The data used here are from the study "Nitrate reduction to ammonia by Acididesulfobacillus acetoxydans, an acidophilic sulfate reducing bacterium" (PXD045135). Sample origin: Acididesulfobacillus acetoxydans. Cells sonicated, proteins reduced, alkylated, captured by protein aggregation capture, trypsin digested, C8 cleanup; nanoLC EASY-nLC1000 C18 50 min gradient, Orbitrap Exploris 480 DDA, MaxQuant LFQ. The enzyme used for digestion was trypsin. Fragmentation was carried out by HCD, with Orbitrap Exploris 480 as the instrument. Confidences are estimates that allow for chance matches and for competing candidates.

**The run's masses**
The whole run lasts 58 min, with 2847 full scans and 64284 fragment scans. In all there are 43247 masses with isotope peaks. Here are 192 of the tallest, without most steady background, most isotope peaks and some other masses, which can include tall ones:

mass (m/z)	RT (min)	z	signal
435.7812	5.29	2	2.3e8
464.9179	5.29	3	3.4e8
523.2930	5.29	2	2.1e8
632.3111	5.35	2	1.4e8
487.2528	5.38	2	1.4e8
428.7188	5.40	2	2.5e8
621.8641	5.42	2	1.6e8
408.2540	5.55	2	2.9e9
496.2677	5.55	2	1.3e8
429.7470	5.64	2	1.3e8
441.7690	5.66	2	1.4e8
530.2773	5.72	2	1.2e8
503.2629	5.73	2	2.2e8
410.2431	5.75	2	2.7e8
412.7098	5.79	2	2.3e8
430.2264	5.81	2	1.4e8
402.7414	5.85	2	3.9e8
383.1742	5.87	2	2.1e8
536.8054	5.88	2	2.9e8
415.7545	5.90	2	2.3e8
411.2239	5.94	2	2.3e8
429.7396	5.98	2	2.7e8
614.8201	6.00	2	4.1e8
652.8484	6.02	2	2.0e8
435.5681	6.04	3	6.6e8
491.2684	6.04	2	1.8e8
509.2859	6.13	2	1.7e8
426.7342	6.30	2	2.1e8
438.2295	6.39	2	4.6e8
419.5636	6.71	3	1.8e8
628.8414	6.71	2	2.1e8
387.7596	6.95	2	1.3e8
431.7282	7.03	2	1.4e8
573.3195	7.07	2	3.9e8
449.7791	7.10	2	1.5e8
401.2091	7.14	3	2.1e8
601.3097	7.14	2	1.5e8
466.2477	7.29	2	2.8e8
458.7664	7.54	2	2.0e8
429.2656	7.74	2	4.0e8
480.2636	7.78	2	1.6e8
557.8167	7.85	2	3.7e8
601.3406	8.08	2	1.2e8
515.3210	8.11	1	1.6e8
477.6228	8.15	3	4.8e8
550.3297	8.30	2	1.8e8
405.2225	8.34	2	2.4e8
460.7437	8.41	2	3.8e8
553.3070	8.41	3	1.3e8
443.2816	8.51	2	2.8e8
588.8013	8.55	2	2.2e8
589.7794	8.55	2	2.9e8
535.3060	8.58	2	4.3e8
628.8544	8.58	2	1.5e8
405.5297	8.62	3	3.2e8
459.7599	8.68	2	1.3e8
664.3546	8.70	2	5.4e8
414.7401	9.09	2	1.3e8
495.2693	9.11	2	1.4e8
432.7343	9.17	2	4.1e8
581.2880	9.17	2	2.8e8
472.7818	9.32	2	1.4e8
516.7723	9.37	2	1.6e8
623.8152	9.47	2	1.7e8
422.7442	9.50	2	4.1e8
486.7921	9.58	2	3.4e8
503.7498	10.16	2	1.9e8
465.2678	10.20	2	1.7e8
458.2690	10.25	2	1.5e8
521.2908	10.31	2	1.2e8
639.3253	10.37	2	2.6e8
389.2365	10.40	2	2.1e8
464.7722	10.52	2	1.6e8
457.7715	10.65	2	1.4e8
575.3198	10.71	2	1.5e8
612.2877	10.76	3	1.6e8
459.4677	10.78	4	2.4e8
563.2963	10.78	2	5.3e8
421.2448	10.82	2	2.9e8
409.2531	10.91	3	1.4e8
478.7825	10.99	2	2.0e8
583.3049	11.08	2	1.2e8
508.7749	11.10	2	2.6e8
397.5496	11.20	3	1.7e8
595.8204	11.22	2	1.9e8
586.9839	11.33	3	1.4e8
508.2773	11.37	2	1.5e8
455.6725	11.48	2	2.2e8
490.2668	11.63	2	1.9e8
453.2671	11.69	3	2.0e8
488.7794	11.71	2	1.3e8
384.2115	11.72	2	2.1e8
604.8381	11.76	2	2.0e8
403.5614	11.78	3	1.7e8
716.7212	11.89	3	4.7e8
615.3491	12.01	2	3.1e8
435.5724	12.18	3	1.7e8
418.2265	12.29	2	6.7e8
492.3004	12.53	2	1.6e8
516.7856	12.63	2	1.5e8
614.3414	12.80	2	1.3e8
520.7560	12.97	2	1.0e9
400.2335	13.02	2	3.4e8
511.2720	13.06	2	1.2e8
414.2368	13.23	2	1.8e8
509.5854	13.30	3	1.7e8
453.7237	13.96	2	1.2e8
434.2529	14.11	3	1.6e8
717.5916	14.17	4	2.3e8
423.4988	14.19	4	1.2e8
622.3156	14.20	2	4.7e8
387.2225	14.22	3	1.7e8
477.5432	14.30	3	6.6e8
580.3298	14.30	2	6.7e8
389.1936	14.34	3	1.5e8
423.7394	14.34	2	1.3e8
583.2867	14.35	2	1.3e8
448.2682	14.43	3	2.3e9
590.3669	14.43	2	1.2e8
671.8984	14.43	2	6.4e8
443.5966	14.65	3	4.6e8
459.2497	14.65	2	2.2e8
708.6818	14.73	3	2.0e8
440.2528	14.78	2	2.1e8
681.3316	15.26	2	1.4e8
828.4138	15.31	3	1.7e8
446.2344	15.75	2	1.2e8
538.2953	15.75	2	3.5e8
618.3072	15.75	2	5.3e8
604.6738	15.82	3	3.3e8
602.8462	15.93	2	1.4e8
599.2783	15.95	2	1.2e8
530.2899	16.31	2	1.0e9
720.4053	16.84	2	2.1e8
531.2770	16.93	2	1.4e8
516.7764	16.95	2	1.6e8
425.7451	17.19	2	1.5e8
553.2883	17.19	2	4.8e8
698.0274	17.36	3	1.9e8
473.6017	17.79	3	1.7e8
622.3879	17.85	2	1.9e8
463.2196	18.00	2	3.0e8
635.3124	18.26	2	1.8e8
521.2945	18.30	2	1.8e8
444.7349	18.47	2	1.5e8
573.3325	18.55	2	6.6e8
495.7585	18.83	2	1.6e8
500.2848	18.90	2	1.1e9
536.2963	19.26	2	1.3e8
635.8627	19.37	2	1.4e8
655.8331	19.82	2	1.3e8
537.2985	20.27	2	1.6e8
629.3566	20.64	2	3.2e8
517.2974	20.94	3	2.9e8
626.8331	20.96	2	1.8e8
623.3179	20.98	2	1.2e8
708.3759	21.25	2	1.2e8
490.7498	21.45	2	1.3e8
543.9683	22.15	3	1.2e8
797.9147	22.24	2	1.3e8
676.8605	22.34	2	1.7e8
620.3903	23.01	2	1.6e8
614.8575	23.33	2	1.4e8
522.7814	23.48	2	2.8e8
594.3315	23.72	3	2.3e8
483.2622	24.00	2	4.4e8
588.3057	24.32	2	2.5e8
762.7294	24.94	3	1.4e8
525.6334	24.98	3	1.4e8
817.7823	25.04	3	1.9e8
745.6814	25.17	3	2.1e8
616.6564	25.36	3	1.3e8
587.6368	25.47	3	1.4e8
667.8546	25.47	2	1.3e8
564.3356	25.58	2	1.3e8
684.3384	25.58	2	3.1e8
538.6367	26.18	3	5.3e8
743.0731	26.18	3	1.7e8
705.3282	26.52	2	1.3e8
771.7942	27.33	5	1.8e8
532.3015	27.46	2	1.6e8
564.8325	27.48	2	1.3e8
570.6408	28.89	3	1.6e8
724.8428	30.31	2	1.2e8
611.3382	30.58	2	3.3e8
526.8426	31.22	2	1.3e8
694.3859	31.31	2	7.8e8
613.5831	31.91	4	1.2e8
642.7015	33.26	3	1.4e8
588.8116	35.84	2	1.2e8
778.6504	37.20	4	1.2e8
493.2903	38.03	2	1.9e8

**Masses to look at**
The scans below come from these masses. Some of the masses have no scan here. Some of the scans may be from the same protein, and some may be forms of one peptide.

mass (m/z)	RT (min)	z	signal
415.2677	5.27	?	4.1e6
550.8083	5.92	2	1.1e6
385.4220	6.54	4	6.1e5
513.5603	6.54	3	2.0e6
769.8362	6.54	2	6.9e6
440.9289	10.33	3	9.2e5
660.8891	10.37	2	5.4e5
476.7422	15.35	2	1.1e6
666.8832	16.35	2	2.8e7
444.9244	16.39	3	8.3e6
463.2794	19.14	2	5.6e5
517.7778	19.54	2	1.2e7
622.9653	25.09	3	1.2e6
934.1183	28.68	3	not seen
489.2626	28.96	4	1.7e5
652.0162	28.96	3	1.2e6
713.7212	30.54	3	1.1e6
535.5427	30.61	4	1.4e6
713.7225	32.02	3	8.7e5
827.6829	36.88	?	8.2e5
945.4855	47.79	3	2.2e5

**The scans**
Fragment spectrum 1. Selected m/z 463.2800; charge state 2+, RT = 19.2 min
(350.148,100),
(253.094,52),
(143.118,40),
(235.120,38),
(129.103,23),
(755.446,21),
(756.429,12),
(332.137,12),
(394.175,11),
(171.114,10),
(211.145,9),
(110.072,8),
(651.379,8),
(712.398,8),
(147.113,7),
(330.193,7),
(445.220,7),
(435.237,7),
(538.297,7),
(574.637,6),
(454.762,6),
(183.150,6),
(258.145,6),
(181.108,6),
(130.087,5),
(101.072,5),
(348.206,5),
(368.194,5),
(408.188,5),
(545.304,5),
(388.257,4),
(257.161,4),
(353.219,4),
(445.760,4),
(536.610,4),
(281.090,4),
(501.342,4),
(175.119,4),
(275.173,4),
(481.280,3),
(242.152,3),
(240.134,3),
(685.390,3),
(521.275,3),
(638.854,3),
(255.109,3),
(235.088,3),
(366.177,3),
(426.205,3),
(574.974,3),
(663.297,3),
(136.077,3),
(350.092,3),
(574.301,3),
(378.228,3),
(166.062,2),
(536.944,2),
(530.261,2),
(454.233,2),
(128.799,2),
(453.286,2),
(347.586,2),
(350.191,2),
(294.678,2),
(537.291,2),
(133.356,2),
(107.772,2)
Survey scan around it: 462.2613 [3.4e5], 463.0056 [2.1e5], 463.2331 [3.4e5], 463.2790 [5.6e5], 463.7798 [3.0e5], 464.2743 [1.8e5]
Assignment: GLAS[-18.0106]NILQK - 85%
Protein: HD/PDEase domain protein (DEACI_2523, A0A8S0VXF6)
Peaks accounted for: 143.118 [a2] | 129.103 [y1-H2O] | 755.446 [y7] | 171.114 [b2] | 651.379 [b7] | 147.113 [y1] | 538.297 [b6] | 454.762 [p-NH3 2+] | 258.145 [y2-NH3] | 130.087 [y1-NH3] | 101.072 [Imm-Q] | 368.194 [int(LAS[-18.0106]N)] | 408.188 [b5-NH3] | 388.257 [y3] | 257.161 [y2-H2O] | 501.342 [y4] | 275.173 [y2] | 242.152 [b3] | 521.275 [b6-NH3] | 255.109 [int(AS[-18.0106]N)] | 378.228 [y7 2+]

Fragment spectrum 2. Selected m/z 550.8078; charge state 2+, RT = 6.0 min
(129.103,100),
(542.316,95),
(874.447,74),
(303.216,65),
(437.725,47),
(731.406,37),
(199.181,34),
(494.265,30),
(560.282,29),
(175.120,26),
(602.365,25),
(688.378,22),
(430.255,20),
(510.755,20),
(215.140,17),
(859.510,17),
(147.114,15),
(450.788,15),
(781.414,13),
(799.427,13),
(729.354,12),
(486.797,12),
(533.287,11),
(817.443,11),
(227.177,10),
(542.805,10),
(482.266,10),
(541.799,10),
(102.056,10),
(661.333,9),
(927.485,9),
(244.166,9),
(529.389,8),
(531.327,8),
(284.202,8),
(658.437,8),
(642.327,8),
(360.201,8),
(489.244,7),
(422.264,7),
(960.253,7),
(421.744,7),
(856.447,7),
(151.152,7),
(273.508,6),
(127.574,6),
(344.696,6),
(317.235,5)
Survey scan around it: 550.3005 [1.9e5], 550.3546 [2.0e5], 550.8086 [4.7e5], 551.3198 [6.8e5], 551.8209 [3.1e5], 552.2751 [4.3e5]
Assignment: LIGEKAEGGAR - 99%
Protein: S-adenosylmethionine:tRNA ribosyltransferase-isomerase (queA, A0A8S0WG88)
Peaks accounted for: 874.447 [y9] | 437.725 [y9 2+] | 199.181 [a2] | 494.265 [y10 2+] | 560.282 [y6] | 175.120 [y1] | 688.378 [y7] | 781.414 [b8-NH3] | 227.177 [b2] | 541.799 [p-H2O 2+] | 102.056 [Imm-E] | 284.202 [b3] | 360.201 [y4] | 489.244 [y5] | 344.696 [y7 2+]
Likely interfering peptide: ELKEAIDKR (2+, m/z 551.32): 303.216 [y2] | 531.327 [y4] | 602.365 [y5] | 731.406 [y6] | 799.427 [b7] | 859.510 [y7]

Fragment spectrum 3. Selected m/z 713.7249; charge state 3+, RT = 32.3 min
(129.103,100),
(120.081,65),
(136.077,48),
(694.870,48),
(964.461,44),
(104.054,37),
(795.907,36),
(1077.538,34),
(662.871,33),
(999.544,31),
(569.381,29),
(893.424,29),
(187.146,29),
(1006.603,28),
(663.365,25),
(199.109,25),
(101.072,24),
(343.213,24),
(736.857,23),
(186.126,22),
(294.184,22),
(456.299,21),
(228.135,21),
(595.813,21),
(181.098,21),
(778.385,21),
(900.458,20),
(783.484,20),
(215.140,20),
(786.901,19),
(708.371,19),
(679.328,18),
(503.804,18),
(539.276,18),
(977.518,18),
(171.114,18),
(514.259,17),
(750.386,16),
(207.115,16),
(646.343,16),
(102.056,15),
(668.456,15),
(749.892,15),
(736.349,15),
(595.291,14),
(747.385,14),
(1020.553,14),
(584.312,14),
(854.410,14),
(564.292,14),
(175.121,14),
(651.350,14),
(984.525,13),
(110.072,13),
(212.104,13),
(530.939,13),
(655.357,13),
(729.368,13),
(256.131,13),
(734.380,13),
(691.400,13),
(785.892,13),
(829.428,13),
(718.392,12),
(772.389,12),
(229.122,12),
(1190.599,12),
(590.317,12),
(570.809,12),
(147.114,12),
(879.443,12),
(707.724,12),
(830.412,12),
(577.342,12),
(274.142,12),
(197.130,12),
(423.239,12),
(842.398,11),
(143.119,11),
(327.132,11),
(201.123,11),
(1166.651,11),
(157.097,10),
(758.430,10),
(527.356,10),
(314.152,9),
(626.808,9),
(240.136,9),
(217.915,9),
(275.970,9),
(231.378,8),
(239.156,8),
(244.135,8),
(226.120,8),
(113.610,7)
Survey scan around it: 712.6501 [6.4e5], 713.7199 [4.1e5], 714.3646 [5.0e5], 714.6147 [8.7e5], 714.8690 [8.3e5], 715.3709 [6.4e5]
Assignment: GKAWKFGHDIDTDVIIPAR - 99%
Protein: 3-isopropylmalate dehydratase small subunit (leuD, A0A8S0W3G7)
Peaks accounted for: 120.081 [Imm-F] | 999.544 [y9] | 569.381 [y5] | 343.213 [y3] | 736.857 [b13 2+ iso1] | 186.126 [b2] | 456.299 [y4] | 783.484 [y7] | 977.518 [y17 2+] | 514.259 [b9 2+] | 668.456 [y6] | 736.349 [b13 2+] | 175.121 [y1] | 110.072 [Imm-H] | 785.892 [b14 2+] | 718.392 [b6] | 570.809 [b10 2+] | 707.724 [p-H2O 3+] | 240.136 [b3-NH3] | 239.156 [b3-H2O]
Likely interfering peptide: LTNNGLDKGFFMQPTILADVDNKM[+15.9949]R (4+, m/z 714.36): 215.140 [b2] | 679.328 [y5] | 893.424 [y7] | 964.461 [y8] | 1077.538 [y9]

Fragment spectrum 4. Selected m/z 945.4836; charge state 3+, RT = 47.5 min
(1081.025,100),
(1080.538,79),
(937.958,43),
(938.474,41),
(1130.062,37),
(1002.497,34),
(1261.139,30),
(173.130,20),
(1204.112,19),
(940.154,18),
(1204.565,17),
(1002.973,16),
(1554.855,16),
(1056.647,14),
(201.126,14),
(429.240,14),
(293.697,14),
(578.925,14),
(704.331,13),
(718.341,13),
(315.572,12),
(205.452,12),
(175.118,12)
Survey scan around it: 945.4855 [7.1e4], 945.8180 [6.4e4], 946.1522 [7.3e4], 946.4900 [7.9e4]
Assignment: SLLDFVGVEPERVQFDWISAAEGNR - 90%
Protein: Methyl-viologen-reducing hydrogenase, delta subunit (DEACI_4126, A0A8S0VYR2)
Peaks accounted for: 1080.538 [y19 2+] | 937.958 [y16 2+] | 1130.062 [y20 2+] | 1002.497 [y17 2+] | 1261.139 [y22 2+] | 173.130 [a2] | 201.126 [b2] | 429.240 [b4] | 704.331 [y7] | 175.118 [y1]

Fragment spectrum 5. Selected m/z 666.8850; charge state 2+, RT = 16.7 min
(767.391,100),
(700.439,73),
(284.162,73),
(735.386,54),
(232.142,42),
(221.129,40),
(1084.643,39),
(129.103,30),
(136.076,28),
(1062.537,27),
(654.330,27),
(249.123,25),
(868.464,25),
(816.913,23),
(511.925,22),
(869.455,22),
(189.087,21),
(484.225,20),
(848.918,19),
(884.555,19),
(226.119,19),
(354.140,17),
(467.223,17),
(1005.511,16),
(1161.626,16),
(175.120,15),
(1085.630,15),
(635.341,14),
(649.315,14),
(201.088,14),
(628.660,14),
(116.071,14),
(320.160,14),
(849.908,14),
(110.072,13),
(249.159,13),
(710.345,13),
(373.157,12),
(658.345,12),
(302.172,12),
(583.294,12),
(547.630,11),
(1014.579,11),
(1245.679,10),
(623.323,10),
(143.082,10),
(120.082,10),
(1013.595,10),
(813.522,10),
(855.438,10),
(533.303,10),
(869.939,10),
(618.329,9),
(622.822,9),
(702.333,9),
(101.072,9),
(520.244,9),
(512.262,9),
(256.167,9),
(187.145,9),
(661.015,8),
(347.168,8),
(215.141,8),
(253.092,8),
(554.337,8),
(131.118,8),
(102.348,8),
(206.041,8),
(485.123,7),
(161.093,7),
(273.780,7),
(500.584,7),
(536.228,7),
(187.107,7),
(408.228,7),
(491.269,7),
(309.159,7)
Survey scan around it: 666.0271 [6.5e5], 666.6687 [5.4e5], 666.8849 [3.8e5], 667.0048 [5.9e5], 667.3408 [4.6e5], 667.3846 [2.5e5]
Assignment: TFAEALPGKVATK - 99%
Protein: HD/PDEase domain protein (DEACI_2523, A0A8S0VXF6)
Peaks accounted for: 700.439 [y7] | 221.129 [a2] | 1084.643 [y11] | 129.103 [y1-H2O] | 249.123 [b2] | 884.555 [y9] | 320.160 [b3] | 302.172 [y3-NH3] | 1014.579 [b10] | 120.082 [Imm-F] | 1013.595 [y10] | 813.522 [y8] | 520.244 [b5]
Likely interfering peptide: STIYPQM[+15.9949]VGHTIAVHDGR (3+, m/z 666.67): 175.120 [y1] | 189.087 [b2] | 232.142 [y2] | 347.168 [y3] | 484.225 [y4] | 583.294 [y5] | 654.330 [y6] | 868.464 [y8]

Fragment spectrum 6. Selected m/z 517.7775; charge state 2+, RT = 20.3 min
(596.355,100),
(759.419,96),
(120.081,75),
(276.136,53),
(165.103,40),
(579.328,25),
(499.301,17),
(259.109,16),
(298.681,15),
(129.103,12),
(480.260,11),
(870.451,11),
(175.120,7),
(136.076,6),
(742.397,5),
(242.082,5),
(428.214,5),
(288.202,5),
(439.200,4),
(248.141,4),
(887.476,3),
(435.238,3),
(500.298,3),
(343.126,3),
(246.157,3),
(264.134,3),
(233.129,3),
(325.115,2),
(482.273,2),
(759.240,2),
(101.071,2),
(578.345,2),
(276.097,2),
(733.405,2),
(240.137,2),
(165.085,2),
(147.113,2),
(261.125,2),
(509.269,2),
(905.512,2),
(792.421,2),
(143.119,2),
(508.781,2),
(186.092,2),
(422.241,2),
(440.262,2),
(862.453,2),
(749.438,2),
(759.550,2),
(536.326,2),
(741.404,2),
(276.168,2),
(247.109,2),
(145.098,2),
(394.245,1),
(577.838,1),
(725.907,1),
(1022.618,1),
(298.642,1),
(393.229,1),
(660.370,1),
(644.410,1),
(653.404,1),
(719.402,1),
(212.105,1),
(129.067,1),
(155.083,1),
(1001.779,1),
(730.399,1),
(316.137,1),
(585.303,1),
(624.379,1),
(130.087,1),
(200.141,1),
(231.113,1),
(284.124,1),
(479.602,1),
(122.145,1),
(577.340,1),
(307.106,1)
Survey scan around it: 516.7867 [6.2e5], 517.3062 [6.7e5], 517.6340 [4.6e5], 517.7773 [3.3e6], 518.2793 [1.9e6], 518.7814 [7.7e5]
Assignment: FQYPPNIR - 99%
Protein: Methyl-viologen-reducing hydrogenase, delta subunit (DEACI_4126, A0A8S0VYR2)
Peaks accounted for: 596.355 [y5] | 759.419 [y6] | 120.081 [Imm-F] | 276.136 [b2] | 579.328 [y5-NH3] | 499.301 [y4] | 259.109 [b2-NH3] | 298.681 [y5 2+] | 870.451 [y7-NH3] | 175.120 [y1] | 136.076 [Imm-Y] | 742.397 [y6-NH3] | 288.202 [y2] | 439.200 [b3] | 248.141 [a2] | 887.476 [y7] | 233.129 [int(YP-CO)] | 482.273 [y4-NH3] | 101.071 [Imm-Q] | 261.125 [int(YP)] | 509.269 [p-NH3 2+] | 422.241 [int(PPNI)] | 212.105 [int(PN)]

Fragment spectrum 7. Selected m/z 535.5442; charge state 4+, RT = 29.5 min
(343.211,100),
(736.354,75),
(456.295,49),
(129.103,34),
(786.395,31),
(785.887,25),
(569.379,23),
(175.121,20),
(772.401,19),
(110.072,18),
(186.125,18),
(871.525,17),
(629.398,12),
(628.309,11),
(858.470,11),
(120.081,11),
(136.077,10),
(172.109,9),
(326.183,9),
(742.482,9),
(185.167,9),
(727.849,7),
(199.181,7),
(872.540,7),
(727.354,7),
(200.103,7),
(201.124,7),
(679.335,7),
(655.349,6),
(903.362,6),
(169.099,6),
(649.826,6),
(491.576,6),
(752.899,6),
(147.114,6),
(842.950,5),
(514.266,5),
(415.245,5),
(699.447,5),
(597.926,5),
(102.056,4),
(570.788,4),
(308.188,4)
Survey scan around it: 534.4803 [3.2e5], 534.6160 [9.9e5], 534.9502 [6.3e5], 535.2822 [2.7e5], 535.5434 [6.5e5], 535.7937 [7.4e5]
Same neutral mass as scan 3, in a different charge state, but 3 min earlier. Recurring here: scan 3's b2, b9 2+, b13 2+, b14 2+, y1, y3, y4 and y5.
Assignment: GKAWKFGHDIDTDVIIPAR - 90%
Protein: 3-isopropylmalate dehydratase small subunit (leuD, A0A8S0W3G7)
Peaks accounted for: 343.211 [y3] | 736.354 [b13 2+] | 456.295 [y4] | 786.395 [b14 2+ iso1] | 785.887 [b14 2+] | 569.379 [y5] | 175.121 [y1] | 110.072 [Imm-H] | 186.125 [b2] | 628.309 [b11 2+] | 120.081 [Imm-F] | 172.109 [y3 2+] | 326.183 [y3-NH3] | 727.849 [b13-NH3 2+] | 727.354 [b13-H2O 2+] | 169.099 [b2-NH3] | 514.266 [b9 2+]

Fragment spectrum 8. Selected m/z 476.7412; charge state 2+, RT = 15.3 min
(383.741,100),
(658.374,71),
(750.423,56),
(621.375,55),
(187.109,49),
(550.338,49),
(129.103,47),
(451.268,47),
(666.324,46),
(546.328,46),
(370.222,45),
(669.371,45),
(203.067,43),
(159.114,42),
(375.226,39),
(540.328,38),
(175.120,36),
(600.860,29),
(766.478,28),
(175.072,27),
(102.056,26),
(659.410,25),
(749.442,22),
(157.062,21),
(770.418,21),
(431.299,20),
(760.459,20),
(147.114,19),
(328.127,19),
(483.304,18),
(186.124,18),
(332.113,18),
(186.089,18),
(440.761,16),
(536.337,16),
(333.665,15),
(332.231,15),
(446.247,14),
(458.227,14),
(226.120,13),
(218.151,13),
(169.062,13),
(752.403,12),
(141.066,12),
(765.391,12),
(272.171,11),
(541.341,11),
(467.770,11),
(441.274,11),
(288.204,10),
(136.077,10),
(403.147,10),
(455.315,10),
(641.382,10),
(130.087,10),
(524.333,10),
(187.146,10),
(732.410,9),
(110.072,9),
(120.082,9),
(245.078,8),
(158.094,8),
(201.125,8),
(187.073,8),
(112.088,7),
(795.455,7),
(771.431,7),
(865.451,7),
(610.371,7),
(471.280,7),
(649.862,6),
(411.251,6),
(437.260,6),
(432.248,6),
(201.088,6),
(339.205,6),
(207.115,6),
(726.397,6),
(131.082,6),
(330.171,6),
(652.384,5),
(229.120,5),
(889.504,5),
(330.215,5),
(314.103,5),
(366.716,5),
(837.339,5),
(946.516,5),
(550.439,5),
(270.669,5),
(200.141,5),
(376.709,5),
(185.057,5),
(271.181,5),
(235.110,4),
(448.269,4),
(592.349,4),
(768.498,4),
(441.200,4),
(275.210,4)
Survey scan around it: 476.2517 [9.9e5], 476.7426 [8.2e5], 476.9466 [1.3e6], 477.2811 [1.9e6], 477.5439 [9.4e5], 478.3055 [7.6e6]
Assignment: SDEAVYLR - 99%
Protein: HD/PDEase domain protein (DEACI_2523, A0A8S0VXF6)
Peaks accounted for: 750.423 [y6] | 621.375 [y5] | 550.338 [y4] | 451.268 [y3] | 203.067 [b2] | 175.120 [y1] | 175.072 [a2] | 102.056 [Imm-E] | 332.113 [b3] | 288.204 [y2] | 136.077 [Imm-Y] | 403.147 [b4] | 732.410 [y6-H2O] | 158.094 [y1-NH3] | 112.088 [Imm-R-NH3] | 865.451 [y7] | 314.103 [b3-H2O] | 185.057 [b2-H2O] | 271.181 [y2-NH3]
Likely interfering peptide: RVNLGETLDVGKK (3+, m/z 476.95): 147.114 [y1] | 275.210 [y2] | 332.231 [y3] | 370.222 [b3] | 431.299 [y4] | 483.304 [b4] | 540.328 [b5] | 546.328 [y5] | 659.410 [y6] | 669.371 [b6] | 760.459 [y7] | 770.418 [b7] | 889.504 [y8]

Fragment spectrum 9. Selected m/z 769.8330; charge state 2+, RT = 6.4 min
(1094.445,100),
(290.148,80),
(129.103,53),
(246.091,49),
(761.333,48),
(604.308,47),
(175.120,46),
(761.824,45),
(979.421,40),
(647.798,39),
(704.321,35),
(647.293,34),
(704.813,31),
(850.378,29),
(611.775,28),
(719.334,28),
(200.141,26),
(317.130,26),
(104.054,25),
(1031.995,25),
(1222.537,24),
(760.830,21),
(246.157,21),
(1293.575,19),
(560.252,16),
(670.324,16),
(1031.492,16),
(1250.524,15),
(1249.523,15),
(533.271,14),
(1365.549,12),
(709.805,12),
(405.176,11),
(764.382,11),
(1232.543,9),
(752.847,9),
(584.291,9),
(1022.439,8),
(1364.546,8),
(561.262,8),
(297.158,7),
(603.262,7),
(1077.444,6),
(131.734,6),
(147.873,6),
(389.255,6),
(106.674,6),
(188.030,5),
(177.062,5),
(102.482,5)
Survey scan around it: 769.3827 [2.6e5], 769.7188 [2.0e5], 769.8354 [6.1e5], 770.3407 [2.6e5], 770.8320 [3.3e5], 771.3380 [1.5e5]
Assignment: MNAKDEMDAKDDR - 99%
Protein: Methyl-viologen-reducing hydrogenase, delta subunit (DEACI_4126, A0A8S0VYR2)
Peaks accounted for: 1094.445 [y9] | 290.148 [y2] | 246.091 [b2] | 761.333 [p-NH3 2+] | 604.308 [y5] | 175.120 [y1] | 979.421 [y8] | 647.798 [y11 2+ iso1] | 704.321 [y12 2+] | 647.293 [y11 2+] | 850.378 [y7] | 611.775 [y10 2+] | 719.334 [y6] | 200.141 [int(AK)] | 317.130 [b3] | 104.054 [Imm-M] | 1222.537 [y10] | 760.830 [p-H2O 2+] | 1293.575 [y11] | 560.252 [b5] | 1250.524 [b11 iso1] | 1249.523 [b11] | 533.271 [y4] | 1365.549 [b12 iso1] | 405.176 [y3] | 1364.546 [b12] | 603.262 [y10-NH3 2+]

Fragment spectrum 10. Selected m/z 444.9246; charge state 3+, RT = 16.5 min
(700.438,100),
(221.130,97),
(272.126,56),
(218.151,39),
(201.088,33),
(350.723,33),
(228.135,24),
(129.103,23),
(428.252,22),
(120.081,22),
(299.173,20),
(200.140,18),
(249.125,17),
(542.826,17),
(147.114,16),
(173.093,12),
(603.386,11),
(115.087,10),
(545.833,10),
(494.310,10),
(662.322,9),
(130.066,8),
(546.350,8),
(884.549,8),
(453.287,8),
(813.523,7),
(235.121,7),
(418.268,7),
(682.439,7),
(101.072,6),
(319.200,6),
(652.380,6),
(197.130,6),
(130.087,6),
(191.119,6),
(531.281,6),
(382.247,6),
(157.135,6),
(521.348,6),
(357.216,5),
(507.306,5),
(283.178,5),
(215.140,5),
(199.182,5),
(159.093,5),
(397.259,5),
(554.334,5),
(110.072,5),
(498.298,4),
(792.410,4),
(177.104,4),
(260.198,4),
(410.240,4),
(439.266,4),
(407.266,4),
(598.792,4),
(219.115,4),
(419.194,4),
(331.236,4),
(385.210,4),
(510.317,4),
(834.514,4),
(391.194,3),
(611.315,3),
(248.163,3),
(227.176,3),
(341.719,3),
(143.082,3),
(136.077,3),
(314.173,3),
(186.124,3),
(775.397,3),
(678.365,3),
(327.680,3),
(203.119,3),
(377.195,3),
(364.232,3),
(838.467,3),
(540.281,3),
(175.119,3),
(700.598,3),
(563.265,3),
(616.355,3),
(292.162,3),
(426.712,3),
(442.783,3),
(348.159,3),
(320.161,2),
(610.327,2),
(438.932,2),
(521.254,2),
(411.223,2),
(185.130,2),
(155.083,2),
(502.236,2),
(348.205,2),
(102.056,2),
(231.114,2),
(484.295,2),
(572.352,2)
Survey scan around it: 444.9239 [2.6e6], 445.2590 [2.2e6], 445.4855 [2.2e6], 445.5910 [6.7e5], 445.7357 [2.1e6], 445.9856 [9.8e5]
The same neutral mass as scan 5, in a different charge state and at about the same time. Shared peaks include scan 5's b2, b3, y7 and y8.
Assignment: TFAEALPGKVATK - 99%
Protein: HD/PDEase domain protein (DEACI_2523, A0A8S0VXF6)
Peaks accounted for: 700.438 [y7] | 221.130 [a2] | 272.126 [int(AEA)] | 201.088 [int(AE)] | 350.723 [y7 2+] | 129.103 [y1-H2O] | 120.081 [Imm-F] | 249.125 [b2] | 542.826 [y11 2+] | 147.114 [y1] | 173.093 [int(AT)] | 603.386 [y6] | 453.287 [int(PGKVA)] | 813.523 [y8] | 418.268 [y4] | 319.200 [y3] | 130.087 [y1-NH3] | 191.119 [int(FA-CO)] | 382.247 [int(PGKV)] | 157.135 [int(AL-CO)] | 507.306 [y10 2+] | 283.178 [int(PGK)] | 554.334 [int(PGKVAT)] | 498.298 [y10-H2O 2+] | 407.266 [y8 2+] | 219.115 [int(FA)] | 419.194 [int(FAEA)] | 385.210 [int(AEAL)] | 248.163 [y2] | 341.719 [y7-H2O 2+] | 314.173 [int(EAL)] | 186.124 [int(GK)] | 616.355 [y12 2+] | 442.783 [y9 2+] | 348.159 [int(FAE)] | 320.161 [b3] | 411.223 [int(EALP)] | 185.130 [int(AL)] | 155.083 [int(PG)] | 502.236 [b5-H2O] | 102.056 [Imm-E] | 231.114 [b2-H2O]
Likely interfering peptide: AAGYRPHTSWSAPHIK (4+, m/z 445.48): 143.082 [b2] | 260.198 [y2] | 397.259 [y3] | 494.310 [y4] | 652.380 [y6] | 838.467 [y7]

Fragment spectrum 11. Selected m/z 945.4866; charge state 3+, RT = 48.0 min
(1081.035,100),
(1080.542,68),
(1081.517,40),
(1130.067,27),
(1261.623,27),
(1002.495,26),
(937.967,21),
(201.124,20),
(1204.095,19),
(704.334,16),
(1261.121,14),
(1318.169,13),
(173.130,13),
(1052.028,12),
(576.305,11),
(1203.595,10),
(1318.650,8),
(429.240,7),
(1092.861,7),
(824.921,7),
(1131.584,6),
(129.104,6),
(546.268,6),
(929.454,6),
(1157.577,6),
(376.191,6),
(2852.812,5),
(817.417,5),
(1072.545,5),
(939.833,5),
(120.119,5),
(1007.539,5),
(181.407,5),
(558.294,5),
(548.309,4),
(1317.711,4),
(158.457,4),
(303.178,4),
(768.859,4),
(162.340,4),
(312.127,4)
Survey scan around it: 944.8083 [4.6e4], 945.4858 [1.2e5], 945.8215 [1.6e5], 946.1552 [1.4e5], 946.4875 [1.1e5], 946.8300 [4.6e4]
Same precursor as scan 4. Recurring here: that scan's b2, b4, y7, y16 2+, y17 2+, y19 2+, y20 2+ and y22 2+.
Assignment: SLLDFVGVEPERVQFDWISAAEGNR - 99%
Protein: Methyl-viologen-reducing hydrogenase, delta subunit (DEACI_4126, A0A8S0VYR2)
Peaks accounted for: 1081.035 [y19 2+ iso1] | 1080.542 [y19 2+] | 1130.067 [y20 2+] | 1261.623 [y22 2+ iso1] | 1002.495 [y17 2+] | 937.967 [y16 2+] | 201.124 [b2] | 1204.095 [y21 2+ iso1] | 704.334 [y7] | 1261.121 [y22 2+] | 173.130 [a2] | 1052.028 [y18 2+] | 576.305 [b5] | 1203.595 [y21 2+] | 429.240 [b4] | 824.921 [y14 2+] | 546.268 [y5] | 929.454 [y16-NH3 2+] | 376.191 [int(LDF)] | 817.417 [y8] | 558.294 [b5-H2O] | 548.309 [a5]

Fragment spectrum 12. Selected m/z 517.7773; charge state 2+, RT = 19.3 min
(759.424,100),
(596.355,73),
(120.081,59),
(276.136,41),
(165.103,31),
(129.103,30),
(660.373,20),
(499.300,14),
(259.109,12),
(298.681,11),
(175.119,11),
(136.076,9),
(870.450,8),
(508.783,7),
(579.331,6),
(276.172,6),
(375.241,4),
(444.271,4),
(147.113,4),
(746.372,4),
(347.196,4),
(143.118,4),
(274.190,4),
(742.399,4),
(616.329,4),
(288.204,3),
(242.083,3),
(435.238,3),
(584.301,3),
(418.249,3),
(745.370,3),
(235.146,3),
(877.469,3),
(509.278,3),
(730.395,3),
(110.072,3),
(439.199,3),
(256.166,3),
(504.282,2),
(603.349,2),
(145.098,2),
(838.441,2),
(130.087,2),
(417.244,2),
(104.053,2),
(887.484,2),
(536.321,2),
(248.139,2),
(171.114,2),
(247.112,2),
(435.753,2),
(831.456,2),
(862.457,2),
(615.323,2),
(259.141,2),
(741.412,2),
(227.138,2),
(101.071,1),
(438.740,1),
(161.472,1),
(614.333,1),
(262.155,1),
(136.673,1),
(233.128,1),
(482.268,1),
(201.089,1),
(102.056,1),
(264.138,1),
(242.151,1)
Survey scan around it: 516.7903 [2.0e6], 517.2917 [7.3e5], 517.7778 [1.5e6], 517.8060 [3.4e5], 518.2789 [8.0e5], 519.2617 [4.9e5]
Same precursor as scan 6. The peaks in common include scan 6's b3, y1, y2, y4, y5, y5 2+, y6 and y7.
Assignment: FQYPPNIR - 99%
Protein: Methyl-viologen-reducing hydrogenase, delta subunit (DEACI_4126, A0A8S0VYR2)
Peaks accounted for: 759.424 [y6] | 596.355 [y5] | 120.081 [Imm-F] | 276.136 [b2] | 499.300 [y4] | 259.109 [b2-NH3] | 298.681 [y5 2+] | 175.119 [y1] | 136.076 [Imm-Y] | 870.450 [y7-NH3] | 579.331 [y5-NH3] | 742.399 [y6-NH3] | 288.204 [y2] | 439.199 [b3] | 887.484 [y7] | 248.139 [a2] | 101.071 [Imm-Q] | 482.268 [y4-NH3]

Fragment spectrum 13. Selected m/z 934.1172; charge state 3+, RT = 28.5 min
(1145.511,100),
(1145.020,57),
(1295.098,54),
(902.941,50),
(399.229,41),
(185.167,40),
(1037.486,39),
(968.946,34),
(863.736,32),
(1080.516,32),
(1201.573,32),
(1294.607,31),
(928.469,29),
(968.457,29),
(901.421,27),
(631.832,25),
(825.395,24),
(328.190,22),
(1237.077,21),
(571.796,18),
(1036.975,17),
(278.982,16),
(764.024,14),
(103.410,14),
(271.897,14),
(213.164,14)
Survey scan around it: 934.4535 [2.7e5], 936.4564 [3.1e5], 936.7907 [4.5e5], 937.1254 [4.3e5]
Assignment: VLDAIESHMYYSEPGRSDEAVYLR - 90%
Protein: HD/PDEase domain protein (DEACI_2523, A0A8S0VXF6)
Peaks accounted for: 1145.020 [y19 2+] | 902.941 [y15 2+] | 399.229 [b4] | 185.167 [a2] | 1037.486 [y17 2+ iso1] | 1080.516 [y18 2+] | 1201.573 [y20 2+] | 1294.607 [y22 2+] | 968.457 [b17 2+] | 631.832 [y11 2+] | 328.190 [b3] | 1237.077 [y21 2+] | 1036.975 [y17 2+] | 213.164 [b2]

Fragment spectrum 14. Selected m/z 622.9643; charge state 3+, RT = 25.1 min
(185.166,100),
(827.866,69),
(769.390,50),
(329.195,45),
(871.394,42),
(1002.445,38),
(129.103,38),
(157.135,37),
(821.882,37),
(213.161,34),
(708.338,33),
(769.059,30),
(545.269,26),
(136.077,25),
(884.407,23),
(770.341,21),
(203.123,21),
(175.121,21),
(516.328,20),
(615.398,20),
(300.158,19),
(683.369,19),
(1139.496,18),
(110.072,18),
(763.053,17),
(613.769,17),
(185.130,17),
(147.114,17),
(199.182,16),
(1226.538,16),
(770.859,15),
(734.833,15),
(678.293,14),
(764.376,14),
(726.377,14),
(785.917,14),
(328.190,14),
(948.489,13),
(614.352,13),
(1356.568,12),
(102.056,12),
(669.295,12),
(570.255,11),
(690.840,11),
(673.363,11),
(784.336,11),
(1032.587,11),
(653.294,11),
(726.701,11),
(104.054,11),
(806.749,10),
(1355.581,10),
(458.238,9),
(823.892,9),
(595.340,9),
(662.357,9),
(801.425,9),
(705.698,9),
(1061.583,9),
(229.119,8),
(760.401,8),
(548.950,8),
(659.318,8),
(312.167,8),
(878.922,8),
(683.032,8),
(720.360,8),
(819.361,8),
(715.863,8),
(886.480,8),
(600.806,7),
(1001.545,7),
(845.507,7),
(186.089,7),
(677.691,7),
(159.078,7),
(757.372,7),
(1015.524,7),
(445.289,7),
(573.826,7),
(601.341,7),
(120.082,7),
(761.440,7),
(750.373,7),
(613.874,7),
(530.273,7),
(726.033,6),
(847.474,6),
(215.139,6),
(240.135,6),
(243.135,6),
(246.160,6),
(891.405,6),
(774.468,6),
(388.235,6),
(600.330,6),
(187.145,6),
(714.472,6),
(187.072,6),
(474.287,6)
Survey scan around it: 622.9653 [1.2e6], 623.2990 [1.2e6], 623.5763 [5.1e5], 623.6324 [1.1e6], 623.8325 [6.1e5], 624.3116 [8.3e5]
Against scan 13, the neutral mass is about 933.46 Da lighter. Recurring here: scan 13's b2 and b3. Moved by the same mass, divided by the ion's charge: scan 13's y17 2+ to 570.255 (y9 2+ here), y19 2+ to 678.293 (y11 2+ here), y20 2+ to 734.833 (y12 2+ here), y21 2+ to 770.341 (y13 2+ here), y22 2+ to 827.866 (y14 2+ here).
Assignment: VLDAIESHMYYSEPGR - 99%
Protein: HD/PDEase domain protein (DEACI_2523, A0A8S0VXF6)
Peaks accounted for: 185.166 [a2] | 827.866 [y14 2+] | 329.195 [y3] | 871.394 [y7] | 1002.445 [y8] | 157.135 [int(AI-CO)] | 213.161 [b2] | 708.338 [y6] | 545.269 [y5] | 136.077 [Imm-Y] | 884.407 [y15 2+] | 770.341 [y13 2+] | 175.121 [y1] | 300.158 [int(LDA)] | 1139.496 [y9] | 110.072 [Imm-H] | 613.769 [y10 2+] | 185.130 [int(AI)] | 1226.538 [y10] | 734.833 [y12 2+] | 678.293 [y11 2+] | 328.190 [b3] | 102.056 [Imm-E] | 669.295 [y11-H2O 2+] | 570.255 [y9 2+] | 104.054 [Imm-M] | 1355.581 [y11] | 458.238 [y4] | 229.119 [int(LD)] | 312.167 [y3-NH3] | 819.361 [y14-NH3 2+] | 159.078 [int(DA-CO)] | 215.139 [int(IE-CO)] | 243.135 [int(IE)] | 187.072 [int(DA)]
Likely interfering peptide: MVNIAM[+15.9949]HGHNPVLSEMVVAAARK (4+, m/z 623.58): 147.114 [y1] | 445.289 [y4] | 516.328 [y5] | 615.398 [y6] | 845.507 [y8] | 1061.583 [y10]

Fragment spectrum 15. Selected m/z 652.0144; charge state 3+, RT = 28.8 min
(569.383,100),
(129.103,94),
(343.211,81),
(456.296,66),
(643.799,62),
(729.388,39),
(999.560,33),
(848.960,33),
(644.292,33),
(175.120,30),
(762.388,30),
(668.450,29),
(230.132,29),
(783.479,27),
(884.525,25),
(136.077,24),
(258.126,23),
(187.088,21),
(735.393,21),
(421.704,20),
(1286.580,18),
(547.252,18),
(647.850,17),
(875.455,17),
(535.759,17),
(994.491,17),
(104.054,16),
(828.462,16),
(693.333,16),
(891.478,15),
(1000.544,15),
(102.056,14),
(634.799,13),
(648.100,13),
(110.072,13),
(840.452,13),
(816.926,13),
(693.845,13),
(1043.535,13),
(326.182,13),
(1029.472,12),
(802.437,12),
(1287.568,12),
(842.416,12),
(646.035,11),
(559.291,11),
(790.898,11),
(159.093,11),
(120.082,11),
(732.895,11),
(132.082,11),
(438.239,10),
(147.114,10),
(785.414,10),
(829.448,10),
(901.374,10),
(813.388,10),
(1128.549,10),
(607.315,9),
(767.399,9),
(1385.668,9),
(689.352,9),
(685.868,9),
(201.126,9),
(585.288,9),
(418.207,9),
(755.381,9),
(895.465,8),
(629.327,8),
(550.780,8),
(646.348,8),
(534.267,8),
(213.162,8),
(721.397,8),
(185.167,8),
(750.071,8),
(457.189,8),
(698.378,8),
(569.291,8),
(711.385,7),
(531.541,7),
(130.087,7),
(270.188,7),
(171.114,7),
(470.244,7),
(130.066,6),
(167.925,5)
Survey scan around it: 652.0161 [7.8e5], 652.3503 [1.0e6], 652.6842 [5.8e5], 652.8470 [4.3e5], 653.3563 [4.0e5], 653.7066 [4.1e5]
Against scan 7, this peptide measures about 185.13 Da lighter. Shared peaks include that scan's y1, y3, y4 and y5. Shifted by that mass, divided by the ion's charge: scan 7's b9 2+ to 421.704 (b7 2+ here), b11 2+ to 535.759 (b9 2+ here), b13 2+ to 643.799 (b11 2+ here), b14 2+ to 693.333 (b12 2+ here).
Assignment: AWKFGHDIDTDVIIPAR - 99%
Protein: 3-isopropylmalate dehydratase small subunit (leuD, A0A8S0W3G7)
Peaks accounted for: 569.383 [y5] | 343.211 [y3] | 456.296 [y4] | 643.799 [b11 2+] | 999.560 [y9] | 848.960 [y15 2+] | 175.120 [y1] | 668.450 [y6] | 230.132 [a2] | 783.479 [y7] | 884.525 [y8] | 258.126 [b2] | 421.704 [b7 2+] | 1286.580 [b11] | 535.759 [b9 2+] | 693.333 [b12 2+] | 634.799 [b11-H2O 2+] | 110.072 [Imm-H] | 840.452 [y15-NH3 2+] | 326.182 [y3-NH3] | 159.093 [Imm-W] | 120.082 [Imm-F] | 1385.668 [b12] | 646.348 [p-NH3 3+] | 213.162 [int(VI)] | 185.167 [int(VI-CO)] | 457.189 [int(FGHD)] | 711.385 [y13 2+]

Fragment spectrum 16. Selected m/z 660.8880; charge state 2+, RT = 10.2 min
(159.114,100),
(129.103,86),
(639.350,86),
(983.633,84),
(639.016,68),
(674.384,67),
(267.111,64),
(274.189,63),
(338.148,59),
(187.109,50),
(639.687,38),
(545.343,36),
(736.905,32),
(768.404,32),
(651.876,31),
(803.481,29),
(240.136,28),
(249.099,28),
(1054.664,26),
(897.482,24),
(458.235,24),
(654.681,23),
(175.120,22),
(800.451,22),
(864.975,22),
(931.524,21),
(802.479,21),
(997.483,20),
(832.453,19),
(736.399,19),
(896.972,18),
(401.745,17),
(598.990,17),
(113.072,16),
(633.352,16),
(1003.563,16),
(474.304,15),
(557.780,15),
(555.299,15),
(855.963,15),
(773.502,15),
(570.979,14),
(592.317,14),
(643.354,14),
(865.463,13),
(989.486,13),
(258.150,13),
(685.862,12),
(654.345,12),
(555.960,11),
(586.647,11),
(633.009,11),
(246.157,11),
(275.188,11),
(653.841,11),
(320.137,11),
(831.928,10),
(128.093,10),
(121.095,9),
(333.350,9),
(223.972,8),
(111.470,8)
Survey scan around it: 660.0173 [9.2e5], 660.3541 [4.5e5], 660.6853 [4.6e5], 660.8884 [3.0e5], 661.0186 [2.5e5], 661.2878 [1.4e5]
Assignment: EHAPLAIKASGVK - 90%
Protein: 3-isopropylmalate dehydratase small subunit (leuD, A0A8S0W3G7)
Peaks accounted for: 129.103 [y1-H2O] | 983.633 [y10] | 267.111 [b2] | 338.148 [b3] | 651.876 [p-H2O 2+] | 249.099 [b2-H2O] | 1054.664 [y11] | 773.502 [y8] | 320.137 [b3-H2O]
Likely interfering peptide: SVEKGKM[+15.9949]EAAEKEAVLSR (3+, m/z 660.02): 175.120 [y1] | 187.109 [b2] | 474.304 [y4] | 545.343 [y5] | 674.384 [y6] | 802.479 [y7] | 931.524 [y8]

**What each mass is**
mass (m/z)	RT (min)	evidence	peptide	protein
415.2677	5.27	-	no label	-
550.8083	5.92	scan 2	LIGEKAEGGAR	queA
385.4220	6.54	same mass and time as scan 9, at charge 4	MNAKDEMDAKDDR	Methyl-viologen-reducing hydrogenase, delta subunit (A0A8S0VYR2)
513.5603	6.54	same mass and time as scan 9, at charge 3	MNAKDEMDAKDDR	Methyl-viologen-reducing hydrogenase, delta subunit (A0A8S0VYR2)
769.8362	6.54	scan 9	MNAKDEMDAKDDR	Methyl-viologen-reducing hydrogenase, delta subunit (A0A8S0VYR2)
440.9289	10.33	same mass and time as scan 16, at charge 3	EHAPLAIKASGVK	leuD
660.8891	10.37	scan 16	EHAPLAIKASGVK	leuD
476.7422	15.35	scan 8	SDEAVYLR	HD/PDEase domain protein (A0A8S0VXF6)
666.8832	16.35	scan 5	TFAEALPGKVATK	HD/PDEase domain protein (A0A8S0VXF6)
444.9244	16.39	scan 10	TFAEALPGKVATK	HD/PDEase domain protein (A0A8S0VXF6)
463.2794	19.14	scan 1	GLAS[-18.0106]NILQK	HD/PDEase domain protein (A0A8S0VXF6)
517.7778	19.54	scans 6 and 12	FQYPPNIR	Methyl-viologen-reducing hydrogenase, delta subunit (A0A8S0VYR2)
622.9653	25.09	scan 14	VLDAIESHMYYSEPGR	HD/PDEase domain protein (A0A8S0VXF6)
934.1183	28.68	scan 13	VLDAIESHMYYSEPGRSDEAVYLR	HD/PDEase domain protein (A0A8S0VXF6)
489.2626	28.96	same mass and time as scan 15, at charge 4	AWKFGHDIDTDVIIPAR	leuD
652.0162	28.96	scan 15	AWKFGHDIDTDVIIPAR	leuD
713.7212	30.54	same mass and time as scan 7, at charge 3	GKAWKFGHDIDTDVIIPAR	leuD
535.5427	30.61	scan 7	GKAWKFGHDIDTDVIIPAR	leuD
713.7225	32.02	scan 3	GKAWKFGHDIDTDVIIPAR	leuD
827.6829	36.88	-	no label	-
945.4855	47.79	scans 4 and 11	SLLDFVGVEPERVQFDWISAAEGNR	Methyl-viologen-reducing hydrogenase, delta subunit (A0A8S0VYR2)

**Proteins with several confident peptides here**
- Scans 1, 5, 8, 10, 13 and 14: 5 peptides of HD/PDEase domain protein (DEACI_2523, A0A8S0VXF6). These scans cover residues 74-82, 93-116 and 154-166 of its 196 residues.
- Scans 3, 7, 15 and 16: 3 peptides of 3-isopropylmalate dehydratase small subunit (leuD, A0A8S0W3G7). These scans cover residues 2-20 and 65-77 of its 162 residues.
- Scans 4, 6, 9, 11 and 12: 3 peptides of Methyl-viologen-reducing hydrogenase, delta subunit (DEACI_4126, A0A8S0VYR2). These scans cover residues 1-13, 36-43 and 96-120 of its 147 residues.